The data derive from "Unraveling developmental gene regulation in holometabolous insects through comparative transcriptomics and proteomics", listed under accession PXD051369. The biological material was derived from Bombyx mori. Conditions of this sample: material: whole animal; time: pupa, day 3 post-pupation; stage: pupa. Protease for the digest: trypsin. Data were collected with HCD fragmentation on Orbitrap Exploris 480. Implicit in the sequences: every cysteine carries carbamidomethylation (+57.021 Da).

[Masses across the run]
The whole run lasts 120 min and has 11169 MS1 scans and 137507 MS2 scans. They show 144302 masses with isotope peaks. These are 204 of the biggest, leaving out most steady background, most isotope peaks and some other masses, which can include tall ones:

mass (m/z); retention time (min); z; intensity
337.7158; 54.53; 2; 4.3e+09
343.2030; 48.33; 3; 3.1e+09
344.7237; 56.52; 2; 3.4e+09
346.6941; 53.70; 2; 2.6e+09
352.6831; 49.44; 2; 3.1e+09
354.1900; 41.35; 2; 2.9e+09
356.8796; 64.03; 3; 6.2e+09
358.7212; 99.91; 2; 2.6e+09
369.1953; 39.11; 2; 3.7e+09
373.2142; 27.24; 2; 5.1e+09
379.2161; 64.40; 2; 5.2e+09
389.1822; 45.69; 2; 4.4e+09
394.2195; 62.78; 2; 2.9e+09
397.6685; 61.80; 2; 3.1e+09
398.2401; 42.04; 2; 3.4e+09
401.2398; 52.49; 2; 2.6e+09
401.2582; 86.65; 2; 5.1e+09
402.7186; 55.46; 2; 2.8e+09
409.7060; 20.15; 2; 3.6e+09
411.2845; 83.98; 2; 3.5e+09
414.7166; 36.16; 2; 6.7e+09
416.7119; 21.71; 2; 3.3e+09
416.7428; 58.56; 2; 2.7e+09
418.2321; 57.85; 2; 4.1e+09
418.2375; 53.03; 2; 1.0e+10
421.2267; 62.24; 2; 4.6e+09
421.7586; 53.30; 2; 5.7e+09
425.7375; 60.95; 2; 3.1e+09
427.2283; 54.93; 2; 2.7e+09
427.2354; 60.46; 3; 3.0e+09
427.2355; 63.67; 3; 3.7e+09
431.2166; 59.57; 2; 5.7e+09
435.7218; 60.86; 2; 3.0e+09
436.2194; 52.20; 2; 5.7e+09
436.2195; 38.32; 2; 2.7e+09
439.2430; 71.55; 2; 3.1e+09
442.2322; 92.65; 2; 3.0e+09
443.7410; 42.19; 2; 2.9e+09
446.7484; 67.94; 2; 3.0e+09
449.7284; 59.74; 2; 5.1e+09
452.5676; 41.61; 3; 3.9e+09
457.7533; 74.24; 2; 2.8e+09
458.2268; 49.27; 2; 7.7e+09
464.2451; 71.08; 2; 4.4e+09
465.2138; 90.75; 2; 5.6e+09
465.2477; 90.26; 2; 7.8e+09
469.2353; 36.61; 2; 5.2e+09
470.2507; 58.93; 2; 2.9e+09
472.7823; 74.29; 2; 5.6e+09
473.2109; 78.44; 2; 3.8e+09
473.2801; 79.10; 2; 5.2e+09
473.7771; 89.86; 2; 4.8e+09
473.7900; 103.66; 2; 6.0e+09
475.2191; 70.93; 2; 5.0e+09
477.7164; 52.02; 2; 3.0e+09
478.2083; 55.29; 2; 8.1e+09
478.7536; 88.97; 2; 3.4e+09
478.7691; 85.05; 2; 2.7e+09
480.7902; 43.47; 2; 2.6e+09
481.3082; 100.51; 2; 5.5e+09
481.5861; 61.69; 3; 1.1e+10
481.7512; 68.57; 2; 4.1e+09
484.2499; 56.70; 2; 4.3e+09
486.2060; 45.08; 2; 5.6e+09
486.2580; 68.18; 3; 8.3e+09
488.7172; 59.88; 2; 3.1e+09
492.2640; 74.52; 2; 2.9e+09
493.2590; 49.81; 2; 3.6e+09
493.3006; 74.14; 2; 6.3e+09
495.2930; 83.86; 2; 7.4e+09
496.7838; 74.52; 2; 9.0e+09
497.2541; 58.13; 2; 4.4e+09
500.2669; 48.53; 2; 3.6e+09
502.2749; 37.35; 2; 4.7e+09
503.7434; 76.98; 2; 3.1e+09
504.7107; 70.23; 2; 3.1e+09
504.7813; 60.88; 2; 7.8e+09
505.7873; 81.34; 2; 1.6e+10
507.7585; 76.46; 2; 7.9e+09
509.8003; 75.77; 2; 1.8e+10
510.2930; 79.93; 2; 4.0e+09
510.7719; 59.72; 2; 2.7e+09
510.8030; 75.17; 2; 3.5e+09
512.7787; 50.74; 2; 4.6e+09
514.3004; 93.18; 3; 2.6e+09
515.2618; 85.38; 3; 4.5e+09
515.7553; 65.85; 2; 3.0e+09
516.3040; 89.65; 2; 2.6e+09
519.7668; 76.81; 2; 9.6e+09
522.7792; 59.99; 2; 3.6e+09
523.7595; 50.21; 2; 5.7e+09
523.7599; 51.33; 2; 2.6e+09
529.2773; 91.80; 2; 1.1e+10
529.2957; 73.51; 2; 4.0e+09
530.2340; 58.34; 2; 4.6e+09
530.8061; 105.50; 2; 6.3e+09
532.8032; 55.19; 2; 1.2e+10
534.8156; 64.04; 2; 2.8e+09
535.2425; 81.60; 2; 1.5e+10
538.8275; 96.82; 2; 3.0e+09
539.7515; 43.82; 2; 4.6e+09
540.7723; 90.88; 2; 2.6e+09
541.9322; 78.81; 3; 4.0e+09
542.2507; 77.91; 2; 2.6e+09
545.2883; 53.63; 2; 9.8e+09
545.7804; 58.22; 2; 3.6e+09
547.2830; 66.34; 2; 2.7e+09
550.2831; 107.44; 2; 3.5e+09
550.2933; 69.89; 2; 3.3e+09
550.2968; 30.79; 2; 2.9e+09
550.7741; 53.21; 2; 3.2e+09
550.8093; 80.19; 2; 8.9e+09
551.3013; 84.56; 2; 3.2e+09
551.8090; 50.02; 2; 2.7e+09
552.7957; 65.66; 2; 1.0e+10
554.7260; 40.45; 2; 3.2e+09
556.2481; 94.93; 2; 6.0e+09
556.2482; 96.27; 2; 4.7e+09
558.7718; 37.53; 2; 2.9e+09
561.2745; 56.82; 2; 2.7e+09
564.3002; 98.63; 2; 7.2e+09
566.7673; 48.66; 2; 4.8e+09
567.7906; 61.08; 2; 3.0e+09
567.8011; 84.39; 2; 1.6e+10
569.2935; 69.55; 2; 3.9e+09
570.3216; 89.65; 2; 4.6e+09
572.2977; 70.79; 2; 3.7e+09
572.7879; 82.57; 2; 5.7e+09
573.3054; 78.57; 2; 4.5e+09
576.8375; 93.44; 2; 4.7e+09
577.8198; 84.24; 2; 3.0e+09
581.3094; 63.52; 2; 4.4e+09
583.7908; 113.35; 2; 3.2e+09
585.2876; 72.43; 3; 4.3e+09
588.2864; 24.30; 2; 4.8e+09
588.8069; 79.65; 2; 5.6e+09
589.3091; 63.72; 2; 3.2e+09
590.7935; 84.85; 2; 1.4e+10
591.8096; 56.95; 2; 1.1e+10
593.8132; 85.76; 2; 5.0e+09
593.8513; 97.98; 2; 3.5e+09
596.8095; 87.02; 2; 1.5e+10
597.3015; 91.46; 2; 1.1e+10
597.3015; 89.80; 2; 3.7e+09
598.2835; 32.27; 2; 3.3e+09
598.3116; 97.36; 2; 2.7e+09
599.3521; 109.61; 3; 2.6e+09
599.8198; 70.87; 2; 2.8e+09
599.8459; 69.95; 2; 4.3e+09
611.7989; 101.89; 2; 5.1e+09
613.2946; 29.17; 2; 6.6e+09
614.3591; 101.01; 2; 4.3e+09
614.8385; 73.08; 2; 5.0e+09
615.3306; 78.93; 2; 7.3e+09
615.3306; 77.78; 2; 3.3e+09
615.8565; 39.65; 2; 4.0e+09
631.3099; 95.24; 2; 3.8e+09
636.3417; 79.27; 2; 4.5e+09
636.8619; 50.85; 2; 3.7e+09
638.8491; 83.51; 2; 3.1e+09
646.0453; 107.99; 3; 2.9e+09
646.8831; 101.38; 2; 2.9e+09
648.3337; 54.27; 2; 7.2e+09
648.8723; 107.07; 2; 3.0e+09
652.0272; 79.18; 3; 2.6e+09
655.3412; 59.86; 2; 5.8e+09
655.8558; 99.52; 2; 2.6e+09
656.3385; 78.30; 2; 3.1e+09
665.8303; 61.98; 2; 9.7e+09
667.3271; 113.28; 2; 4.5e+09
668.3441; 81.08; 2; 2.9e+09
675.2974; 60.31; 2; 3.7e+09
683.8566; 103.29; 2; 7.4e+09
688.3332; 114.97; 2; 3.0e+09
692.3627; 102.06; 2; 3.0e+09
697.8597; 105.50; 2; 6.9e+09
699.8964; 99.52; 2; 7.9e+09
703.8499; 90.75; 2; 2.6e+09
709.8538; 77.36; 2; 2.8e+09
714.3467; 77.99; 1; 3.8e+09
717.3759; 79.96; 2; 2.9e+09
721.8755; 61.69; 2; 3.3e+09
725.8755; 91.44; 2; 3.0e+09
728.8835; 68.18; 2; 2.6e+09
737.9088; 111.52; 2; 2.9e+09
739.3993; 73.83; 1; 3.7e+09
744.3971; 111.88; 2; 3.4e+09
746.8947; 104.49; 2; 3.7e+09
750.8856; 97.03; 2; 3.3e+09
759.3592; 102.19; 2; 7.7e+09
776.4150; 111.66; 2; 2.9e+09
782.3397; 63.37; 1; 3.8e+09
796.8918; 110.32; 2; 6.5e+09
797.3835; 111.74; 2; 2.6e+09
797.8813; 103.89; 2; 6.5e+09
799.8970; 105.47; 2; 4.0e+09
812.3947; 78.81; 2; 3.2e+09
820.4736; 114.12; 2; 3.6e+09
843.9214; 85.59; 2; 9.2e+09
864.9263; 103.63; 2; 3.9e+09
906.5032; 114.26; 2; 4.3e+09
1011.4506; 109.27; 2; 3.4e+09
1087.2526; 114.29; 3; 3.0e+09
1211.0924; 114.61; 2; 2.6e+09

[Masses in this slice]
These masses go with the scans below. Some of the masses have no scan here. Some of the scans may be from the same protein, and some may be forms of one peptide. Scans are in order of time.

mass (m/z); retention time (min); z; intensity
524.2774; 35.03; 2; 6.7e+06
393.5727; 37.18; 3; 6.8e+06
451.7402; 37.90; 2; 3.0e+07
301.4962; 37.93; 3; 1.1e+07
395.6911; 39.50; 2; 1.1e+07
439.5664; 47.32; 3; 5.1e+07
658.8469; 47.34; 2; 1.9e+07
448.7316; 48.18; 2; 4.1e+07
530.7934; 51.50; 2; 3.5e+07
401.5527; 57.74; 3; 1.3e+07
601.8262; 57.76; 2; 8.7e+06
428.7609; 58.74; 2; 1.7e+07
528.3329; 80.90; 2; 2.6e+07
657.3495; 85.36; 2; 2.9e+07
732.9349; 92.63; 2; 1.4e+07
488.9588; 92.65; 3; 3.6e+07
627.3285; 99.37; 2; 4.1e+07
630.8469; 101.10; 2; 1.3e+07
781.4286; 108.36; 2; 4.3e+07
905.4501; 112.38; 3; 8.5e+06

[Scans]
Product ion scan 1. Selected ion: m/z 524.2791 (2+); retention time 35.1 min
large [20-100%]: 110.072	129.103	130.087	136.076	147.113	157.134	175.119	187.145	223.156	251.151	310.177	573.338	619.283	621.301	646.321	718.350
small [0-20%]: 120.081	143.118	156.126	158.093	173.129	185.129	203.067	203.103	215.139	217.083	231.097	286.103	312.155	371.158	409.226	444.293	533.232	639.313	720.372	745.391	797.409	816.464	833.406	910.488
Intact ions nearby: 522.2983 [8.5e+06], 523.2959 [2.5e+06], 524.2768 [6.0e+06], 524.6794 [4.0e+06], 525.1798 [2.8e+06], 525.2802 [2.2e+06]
Peptide: HIDTATVYK, near certain, 99%
Ions assigned: 110.072 is imm(H), 129.103 is y1-H2O, 130.087 is y1-NH3, 136.076 is imm(Y), 147.113 is y1, 217.083 is DT internal, 223.156 is a2, 251.151 is b2, 310.177 is y2, 621.301 is b6-H2O, 639.313 is b6, 720.372 is b7-H2O, 797.409 is y7, 910.488 is y8

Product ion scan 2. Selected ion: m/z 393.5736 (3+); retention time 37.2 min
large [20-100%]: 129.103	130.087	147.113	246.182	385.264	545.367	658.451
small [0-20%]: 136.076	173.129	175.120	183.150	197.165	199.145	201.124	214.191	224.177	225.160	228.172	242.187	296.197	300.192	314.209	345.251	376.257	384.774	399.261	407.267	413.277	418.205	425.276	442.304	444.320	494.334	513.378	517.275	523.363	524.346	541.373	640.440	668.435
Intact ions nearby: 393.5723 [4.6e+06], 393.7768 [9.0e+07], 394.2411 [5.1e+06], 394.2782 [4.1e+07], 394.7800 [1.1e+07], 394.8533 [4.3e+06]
Peptide: no confident match
Part of the spectrum fits: KLTVVVK, charge 2, m/z 393.78; its peaks: 147.113 is y1, 242.187 is b2, 246.182 is y2, 345.251 is y3, 442.304 is b4, 444.320 is y4, 541.373 is b5, 545.367 is y5, 640.440 is b6, 658.451 is y6

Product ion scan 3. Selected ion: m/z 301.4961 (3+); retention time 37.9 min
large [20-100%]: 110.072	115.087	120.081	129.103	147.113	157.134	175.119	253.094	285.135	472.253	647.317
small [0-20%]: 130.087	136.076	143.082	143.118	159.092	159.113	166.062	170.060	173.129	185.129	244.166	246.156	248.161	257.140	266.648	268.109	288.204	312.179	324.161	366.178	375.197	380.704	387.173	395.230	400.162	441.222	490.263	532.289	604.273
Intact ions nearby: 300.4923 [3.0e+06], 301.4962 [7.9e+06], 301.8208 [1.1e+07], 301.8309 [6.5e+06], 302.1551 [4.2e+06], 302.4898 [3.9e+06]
Peptide: AALDHFTK, near certain, 99%
Ions assigned: 110.072 is imm(H), 115.087 is a2, 120.081 is imm(F), 129.103 is y1-H2O, 130.087 is y1-NH3, 143.082 is b2, 147.113 is y1, 157.134 is AL-CO internal, 185.129 is AL internal, 248.161 is y2, 253.094 is DH internal, 257.140 is HF-CO internal, 266.648 is y4²⁺, 285.135 is HF internal, 324.161 is y5²⁺, 366.178 is LDH internal, 380.704 is y6²⁺, 395.230 is y3, 400.162 is DHF internal, 532.289 is y4, 647.317 is y5

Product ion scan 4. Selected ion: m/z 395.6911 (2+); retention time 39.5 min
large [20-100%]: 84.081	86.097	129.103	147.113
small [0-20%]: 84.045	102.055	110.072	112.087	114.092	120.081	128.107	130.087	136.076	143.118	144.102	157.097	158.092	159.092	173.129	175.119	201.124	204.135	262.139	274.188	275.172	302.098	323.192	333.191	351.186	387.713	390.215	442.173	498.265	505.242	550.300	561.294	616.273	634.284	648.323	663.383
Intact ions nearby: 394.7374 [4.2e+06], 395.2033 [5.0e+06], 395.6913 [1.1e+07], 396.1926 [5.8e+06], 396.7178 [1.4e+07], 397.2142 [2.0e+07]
Peptide: GVEDGWK, near certain, 98%
Ions assigned: 84.045 is imm(E-H2O), 84.081 is imm(K-NH3), 102.055 is imm(E), 129.103 is a2, 130.087 is y1-NH3, 147.113 is y1, 157.097 is b2, 159.092 is imm(W), 302.098 is EDG internal, 333.191 is y2, 390.215 is y3, 505.242 is y4, 616.273 is y5-H2O, 634.284 is y5

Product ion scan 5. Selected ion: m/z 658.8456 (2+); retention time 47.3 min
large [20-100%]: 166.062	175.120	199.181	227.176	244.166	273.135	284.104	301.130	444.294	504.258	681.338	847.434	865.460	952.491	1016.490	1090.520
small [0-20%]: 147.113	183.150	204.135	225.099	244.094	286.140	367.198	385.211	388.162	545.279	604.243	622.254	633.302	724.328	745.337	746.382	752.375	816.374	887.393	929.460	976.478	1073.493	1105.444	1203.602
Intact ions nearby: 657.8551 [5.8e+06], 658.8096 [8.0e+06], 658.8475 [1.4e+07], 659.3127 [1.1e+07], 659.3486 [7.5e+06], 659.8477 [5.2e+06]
Peptide: IINETIEHYGK, near certain, 99%
Ions assigned: 147.113 is y1, 199.181 is a2, 204.135 is y2, 227.176 is b2, 367.198 is y3, 504.258 is y4, 633.302 is y5, 746.382 is y6, 847.434 is y7, 976.478 is y8, 1073.493 is y9-NH3, 1090.520 is y9, 1203.602 is y10
Apparently also in the isolation window: YHSLAPM[Oxidation]YYR, charge 2, m/z 658.81; its peaks: 175.120 is y1, 301.130 is b2, 388.162 is b3, 745.337 is y5, 816.374 is b7, 929.460 is y7, 1016.490 is y8

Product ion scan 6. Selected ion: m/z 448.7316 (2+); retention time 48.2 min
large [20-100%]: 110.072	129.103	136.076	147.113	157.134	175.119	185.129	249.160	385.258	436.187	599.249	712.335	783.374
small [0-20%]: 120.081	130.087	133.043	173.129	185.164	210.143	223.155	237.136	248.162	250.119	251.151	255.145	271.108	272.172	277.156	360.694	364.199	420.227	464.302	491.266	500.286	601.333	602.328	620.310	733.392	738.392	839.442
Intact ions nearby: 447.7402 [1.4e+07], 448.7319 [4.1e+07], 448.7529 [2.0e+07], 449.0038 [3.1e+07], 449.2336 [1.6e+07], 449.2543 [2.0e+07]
Peptide: IALYCEK, very likely, 90%
Ions assigned: 129.103 is y1-H2O, 130.087 is y1-NH3, 133.043 is imm(C(cam)), 136.076 is imm(Y), 147.113 is y1, 157.134 is a2, 185.129 is b2, 249.160 is LY-CO internal, 277.156 is LY internal, 436.187 is y3, 599.249 is y4, 712.335 is y5, 783.374 is y6
Apparently also in the isolation window: KVVHLVNYTHTDLPR, charge 4, m/z 448.75; its peaks: 175.119 is y1, 272.172 is y2, 385.258 is y3, 464.302 is b4, 500.286 is y4, 601.333 is y5, 738.392 is y6, 839.442 is y7

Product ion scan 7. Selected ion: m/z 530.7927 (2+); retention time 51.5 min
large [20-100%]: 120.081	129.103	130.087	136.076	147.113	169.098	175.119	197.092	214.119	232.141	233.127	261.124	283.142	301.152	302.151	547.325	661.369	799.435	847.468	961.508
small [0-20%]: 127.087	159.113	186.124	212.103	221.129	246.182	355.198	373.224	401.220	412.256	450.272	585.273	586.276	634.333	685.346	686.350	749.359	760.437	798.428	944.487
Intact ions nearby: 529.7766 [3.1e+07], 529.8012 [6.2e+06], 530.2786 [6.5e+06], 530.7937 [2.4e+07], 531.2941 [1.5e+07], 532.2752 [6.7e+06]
Peptide: VNSVNPGFVK, near certain, 99%
Ions assigned: 120.081 is imm(F), 129.103 is y1-H2O, 130.087 is y1-NH3, 147.113 is y1, 186.124 is a2, 197.092 is b2-NH3, 212.103 is NP internal, 214.119 is b2, 246.182 is y2, 283.142 is b3-H2O, 301.152 is b3, 302.151 is PGF internal, 401.220 is PGFV internal, 450.272 is y4, 547.325 is y5, 661.369 is y6, 760.437 is y7, 847.468 is y8, 944.487 is y9-NH3, 961.508 is y9

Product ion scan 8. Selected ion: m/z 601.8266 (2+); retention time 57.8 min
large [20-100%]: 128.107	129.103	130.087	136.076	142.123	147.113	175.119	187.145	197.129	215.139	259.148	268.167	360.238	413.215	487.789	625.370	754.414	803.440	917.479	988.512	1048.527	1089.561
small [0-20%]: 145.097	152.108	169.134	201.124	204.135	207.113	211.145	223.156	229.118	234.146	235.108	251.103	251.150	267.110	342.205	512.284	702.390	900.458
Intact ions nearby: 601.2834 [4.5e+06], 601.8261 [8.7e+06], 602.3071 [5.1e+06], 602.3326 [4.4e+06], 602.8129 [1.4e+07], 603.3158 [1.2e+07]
Peptide: LTAYELVHEK, near certain, 99%
Ions assigned: 129.103 is y1-H2O, 130.087 is y1-NH3, 136.076 is imm(Y), 147.113 is y1, 187.145 is a2, 197.129 is b2-H2O, 207.113 is AY-CO internal, 215.139 is b2, 235.108 is AY internal, 267.110 is HE internal, 268.167 is b3-H2O, 342.205 is ELV internal, 413.215 is y3, 512.284 is y4, 625.370 is y5, 754.414 is y6, 917.479 is y7, 988.512 is y8, 1089.561 is y9

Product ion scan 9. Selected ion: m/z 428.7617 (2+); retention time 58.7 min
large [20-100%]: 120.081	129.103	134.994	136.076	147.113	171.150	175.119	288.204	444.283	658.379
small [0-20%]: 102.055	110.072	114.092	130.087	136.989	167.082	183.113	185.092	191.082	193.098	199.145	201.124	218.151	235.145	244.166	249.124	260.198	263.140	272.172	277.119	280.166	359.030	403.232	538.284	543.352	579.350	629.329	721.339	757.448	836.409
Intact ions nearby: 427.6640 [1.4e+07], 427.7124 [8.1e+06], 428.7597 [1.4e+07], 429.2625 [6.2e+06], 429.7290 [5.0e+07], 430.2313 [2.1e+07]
Peptide: VVDVPSIK, near certain, 99%
Ions assigned: 129.103 is y1-H2O, 130.087 is y1-NH3, 147.113 is y1, 171.150 is a2, 199.145 is b2, 260.198 is y2, 444.283 is y4, 543.352 is y5, 658.379 is y6, 757.448 is y7

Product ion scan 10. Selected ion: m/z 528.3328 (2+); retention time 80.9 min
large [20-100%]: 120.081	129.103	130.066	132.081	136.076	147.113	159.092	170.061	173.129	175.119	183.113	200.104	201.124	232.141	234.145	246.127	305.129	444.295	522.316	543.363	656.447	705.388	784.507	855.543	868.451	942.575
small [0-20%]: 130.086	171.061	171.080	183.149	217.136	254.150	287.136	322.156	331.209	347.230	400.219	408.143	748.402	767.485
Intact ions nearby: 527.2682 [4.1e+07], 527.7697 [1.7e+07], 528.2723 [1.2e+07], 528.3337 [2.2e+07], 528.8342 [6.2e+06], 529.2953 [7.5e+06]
Peptide: LSAQLVLVGR, near certain, 99%
Ions assigned: 173.129 is a2, 175.119 is y1, 183.113 is b2-H2O, 200.104 is AQ internal, 201.124 is b2, 232.141 is y2, 254.150 is b3-H2O, 287.136 is SAQ internal, 331.209 is y3, 400.219 is b4, 444.295 is y4, 543.363 is y5, 656.447 is y6, 767.485 is y7-NH3, 784.507 is y7, 855.543 is y8, 942.575 is y9

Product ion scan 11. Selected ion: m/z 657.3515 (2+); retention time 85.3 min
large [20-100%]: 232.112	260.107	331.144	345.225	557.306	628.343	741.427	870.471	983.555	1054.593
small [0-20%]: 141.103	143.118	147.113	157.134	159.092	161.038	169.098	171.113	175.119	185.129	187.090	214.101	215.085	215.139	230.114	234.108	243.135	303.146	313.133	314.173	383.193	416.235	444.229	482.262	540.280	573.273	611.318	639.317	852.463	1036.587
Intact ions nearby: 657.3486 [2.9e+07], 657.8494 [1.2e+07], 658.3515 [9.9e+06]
Peptide: CVALELAPDGIR, near certain, 99%
Ions assigned: 141.103 is AP-CO internal, 143.118 is VA-CO internal, 157.134 is AL-CO internal, 169.098 is AP internal, 171.113 is VA internal, 175.119 is y1, 185.129 is AL internal, 215.139 is LE-CO internal, 232.112 is a2, 243.135 is LE internal, 260.107 is b2, 303.146 is a3, 313.133 is b3-H2O, 314.173 is ALE internal, 331.144 is b3, 345.225 is y3, 383.193 is PDGI internal, 416.235 is a4, 444.229 is b4, 540.280 is y5-NH3, 557.306 is y5, 573.273 is b5, 611.318 is y6-NH3, 628.343 is y6, 741.427 is y7, 852.463 is y8-H2O, 870.471 is y8, 983.555 is y9, 1036.587 is y10-H2O, 1054.593 is y10

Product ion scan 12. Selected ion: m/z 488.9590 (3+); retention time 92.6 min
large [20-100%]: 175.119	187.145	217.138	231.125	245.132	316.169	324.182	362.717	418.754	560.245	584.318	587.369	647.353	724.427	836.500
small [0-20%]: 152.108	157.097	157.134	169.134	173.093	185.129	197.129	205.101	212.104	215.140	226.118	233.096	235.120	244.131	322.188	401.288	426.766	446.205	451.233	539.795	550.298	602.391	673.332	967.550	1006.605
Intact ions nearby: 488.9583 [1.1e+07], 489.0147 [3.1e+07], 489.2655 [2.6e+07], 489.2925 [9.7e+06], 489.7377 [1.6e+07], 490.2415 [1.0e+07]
Peptide: LTMLAVPHLIQTK, very likely, 90%
Ions assigned: 187.145 is a2, 197.129 is b2-H2O, 215.140 is b2, 418.754 is y7²⁺, 602.391 is y5, 836.500 is y7, 1006.605 is y9
Apparently also in the isolation window: SPNFNIIAEDKHWLLR, charge 4, m/z 489.02; its peaks: 175.119 is y1, 401.288 is y3, 446.205 is b4, 560.245 is b5, 587.369 is y4, 673.332 is b6, 724.427 is y5, 967.550 is y7

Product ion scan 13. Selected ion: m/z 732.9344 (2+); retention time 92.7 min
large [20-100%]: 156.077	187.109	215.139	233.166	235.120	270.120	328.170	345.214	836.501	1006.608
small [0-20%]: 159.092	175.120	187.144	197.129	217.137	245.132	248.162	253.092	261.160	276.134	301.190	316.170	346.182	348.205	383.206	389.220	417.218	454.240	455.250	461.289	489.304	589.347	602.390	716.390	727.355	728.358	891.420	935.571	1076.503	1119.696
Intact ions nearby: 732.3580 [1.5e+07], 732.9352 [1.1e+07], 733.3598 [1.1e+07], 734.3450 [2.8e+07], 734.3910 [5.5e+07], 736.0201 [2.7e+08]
Same neutral mass as scan 12, at another charge and at about the same time. The peaks in common include scan 12's b2, y5, y7 and y9.
Peptide: LTMLAVPHLIQTK, near certain, 99%
Ions assigned: 187.144 is a2, 197.129 is b2-H2O, 215.139 is b2, 248.162 is y2, 316.170 is MLA internal, 328.170 is b3-H2O, 346.182 is b3, 348.205 is PHL internal, 417.218 is TMLA internal, 461.289 is PHLI internal, 489.304 is y4, 589.347 is PHLIQ internal, 602.390 is y5, 836.501 is y7, 935.571 is y8, 1006.608 is y9, 1119.696 is y10
Apparently also in the isolation window: LFQNAYSWAINH, charge 2, m/z 732.36; its peaks: 156.077 is y1, 261.160 is b2, 270.120 is y2, 383.206 is y3, 389.220 is b3, 454.240 is y4, 727.355 is y6

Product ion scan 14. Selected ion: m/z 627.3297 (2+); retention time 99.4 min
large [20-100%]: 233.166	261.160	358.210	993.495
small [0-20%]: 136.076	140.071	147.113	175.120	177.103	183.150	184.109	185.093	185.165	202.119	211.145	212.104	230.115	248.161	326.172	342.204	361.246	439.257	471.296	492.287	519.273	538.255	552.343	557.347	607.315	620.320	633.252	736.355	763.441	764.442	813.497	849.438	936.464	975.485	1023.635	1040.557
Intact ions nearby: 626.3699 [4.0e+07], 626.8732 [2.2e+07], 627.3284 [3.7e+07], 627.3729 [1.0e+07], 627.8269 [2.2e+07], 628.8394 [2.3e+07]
Peptide: FIGSIEDMLTK, near certain, 99%
Ions assigned: 147.113 is y1, 233.166 is a2, 248.161 is y2, 261.160 is b2, 361.246 is y3, 492.287 is y4, 607.315 is y5, 736.355 is y6, 849.438 is y7, 936.464 is y8, 975.485 is y9-H2O, 993.495 is y9

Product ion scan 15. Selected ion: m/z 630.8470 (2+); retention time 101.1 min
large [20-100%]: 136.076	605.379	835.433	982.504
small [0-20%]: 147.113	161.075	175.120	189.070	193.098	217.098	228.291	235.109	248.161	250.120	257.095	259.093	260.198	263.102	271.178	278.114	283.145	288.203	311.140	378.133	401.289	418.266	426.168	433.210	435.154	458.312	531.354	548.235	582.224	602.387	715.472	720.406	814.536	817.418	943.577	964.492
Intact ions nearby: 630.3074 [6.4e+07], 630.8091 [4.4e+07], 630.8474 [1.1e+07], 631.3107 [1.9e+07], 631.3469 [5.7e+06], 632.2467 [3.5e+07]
Peptide: GMEEVLALGLTK, very likely, 90%
Ions assigned: 147.113 is y1, 161.075 is a2, 189.070 is b2, 248.161 is y2, 418.266 is y4, 531.354 is y5, 602.387 is y6, 715.472 is y7, 814.536 is y8, 943.577 is y9
Apparently also in the isolation window: GGYFDDFGIIR, charge 2, m/z 630.31; its peaks: 175.120 is y1, 278.114 is b3, 288.203 is y2, 401.289 is y3, 458.312 is y4, 605.379 is y5, 720.406 is y6, 835.433 is y7, 982.504 is y8

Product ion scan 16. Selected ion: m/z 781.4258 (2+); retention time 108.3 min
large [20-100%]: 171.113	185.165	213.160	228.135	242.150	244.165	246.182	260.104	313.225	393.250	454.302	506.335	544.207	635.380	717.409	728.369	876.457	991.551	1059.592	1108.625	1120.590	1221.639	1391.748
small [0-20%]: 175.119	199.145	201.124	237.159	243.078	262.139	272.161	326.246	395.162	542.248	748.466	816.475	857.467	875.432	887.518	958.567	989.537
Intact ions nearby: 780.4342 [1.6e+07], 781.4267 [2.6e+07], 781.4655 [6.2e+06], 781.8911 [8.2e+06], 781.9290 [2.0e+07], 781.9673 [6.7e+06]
Peptide: GIGLTEDQLELFVK, near certain, 99%
Ions assigned: 171.113 is b2, 228.135 is b3, 242.150 is QL internal, 246.182 is y2, 272.161 is GLT internal, 393.250 is y3, 506.335 is y4, 635.380 is y5, 748.466 is y6, 991.551 is y8, 1120.590 is y9, 1221.639 is y10, 1391.748 is y12

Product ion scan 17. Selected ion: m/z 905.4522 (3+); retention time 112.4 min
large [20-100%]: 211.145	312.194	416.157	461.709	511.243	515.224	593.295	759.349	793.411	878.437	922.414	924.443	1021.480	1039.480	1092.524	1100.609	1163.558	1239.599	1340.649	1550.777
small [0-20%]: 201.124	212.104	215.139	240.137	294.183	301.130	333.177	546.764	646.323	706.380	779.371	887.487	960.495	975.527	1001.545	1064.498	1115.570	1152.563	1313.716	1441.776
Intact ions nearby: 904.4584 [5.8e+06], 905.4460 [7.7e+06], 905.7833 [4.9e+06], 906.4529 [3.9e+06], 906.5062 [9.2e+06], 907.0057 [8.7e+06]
Peptide: YHDVPFYVAAPLTSIDMSLPYGEK with an M+1 precursor, near certain, 99%
Ions assigned: 201.124 is SI internal, 211.145 is PL internal, 215.139 is LT internal, 240.137 is AAP internal, 294.183 is PLT-H2O internal, 301.130 is b2, 312.194 is PLT internal, 333.177 is y3, 416.157 is b3, 461.709 is b7²⁺, 511.243 is b8²⁺, 515.224 is b4, 546.764 is b9²⁺, 593.295 is y5, 706.380 is y6, 759.349 is b6, 793.411 is y7, 922.414 is b7, 924.443 is y8, 1021.480 is b8, 1039.480 is y9, 1092.524 is b9, 1152.563 is y10, 1163.558 is b10, 1239.599 is y11, 1340.649 is y12, 1550.777 is y14

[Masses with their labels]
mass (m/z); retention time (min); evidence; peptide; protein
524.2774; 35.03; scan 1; HIDTATVYK; NADP-dependent oxidoreductase domain-containing protein (A0A8R2M2W3)
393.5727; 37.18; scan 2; unassigned; -
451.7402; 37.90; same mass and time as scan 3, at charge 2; AALDHFTK; Ketoreductase domain-containing protein (A0A8R1WN93)
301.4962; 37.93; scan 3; AALDHFTK; Ketoreductase domain-containing protein (A0A8R1WN93)
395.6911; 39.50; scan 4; GVEDGWK; Methylthioribose-1-phosphate isomerase (Q0ZB81)
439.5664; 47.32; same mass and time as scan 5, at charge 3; IINETIEHYGK; Ketoreductase domain-containing protein (A0A8R1WN93)
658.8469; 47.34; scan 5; IINETIEHYGK; Ketoreductase domain-containing protein (A0A8R1WN93)
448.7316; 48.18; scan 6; IALYCEK; Ketoreductase domain-containing protein (A0A8R1WN93)
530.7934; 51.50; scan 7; VNSVNPGFVK; Ketoreductase domain-containing protein (A0A8R1WN93)
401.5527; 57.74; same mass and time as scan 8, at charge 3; LTAYELVHEK; Methylthioribose-1-phosphate isomerase (Q0ZB81)
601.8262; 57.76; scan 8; LTAYELVHEK; Methylthioribose-1-phosphate isomerase (Q0ZB81)
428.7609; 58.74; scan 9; VVDVPSIK; NADP-dependent oxidoreductase domain-containing protein (A0A8R2M2W3)
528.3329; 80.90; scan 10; LSAQLVLVGR; Ketoreductase domain-containing protein (A0A8R1WN93)
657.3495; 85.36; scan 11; CVALELAPDGIR; Ketoreductase domain-containing protein (A0A8R1WN93)
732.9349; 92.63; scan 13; LTMLAVPHLIQTK; Ketoreductase domain-containing protein (A0A8R1WN93)
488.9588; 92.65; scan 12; LTMLAVPHLIQTK; Ketoreductase domain-containing protein (A0A8R1WN93)
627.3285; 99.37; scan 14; FIGSIEDMLTK; Methylthioribose-1-phosphate isomerase (Q0ZB81)
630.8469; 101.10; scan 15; GMEEVLALGLTK; NADP-dependent oxidoreductase domain-containing protein (A0A8R2M2W3)
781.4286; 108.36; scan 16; GIGLTEDQLELFVK; Ketoreductase domain-containing protein (A0A8R1WN93)
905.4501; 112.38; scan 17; YHDVPFYVAAPLTSIDMSLPYGEK with an M+1 precursor; Methylthioribose-1-phosphate isomerase (Q0ZB81)

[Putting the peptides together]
- Scans 1, 9 and 15: 3 peptides of NADP-dependent oxidoreductase domain-containing protein (A0A8R2M2W3). These scans cover residues 2-9, 47-55 and 138-149 of its 305 residues.
- Scans 3, 5, 6, 7, 10, 11, 12, 13 and 16: 8 peptides of Ketoreductase domain-containing protein (101736202, A0A8R1WN93). These scans cover residues 28-37, 45-51, 73-83, 121-133, 159-188 and 194-207 of its 253 residues.
- Scans 4, 8, 14 and 17: 4 peptides of Methylthioribose-1-phosphate isomerase (Q0ZB81). These scans cover residues 32-38, 124-134, 209-218 and 269-292 of its 364 residues.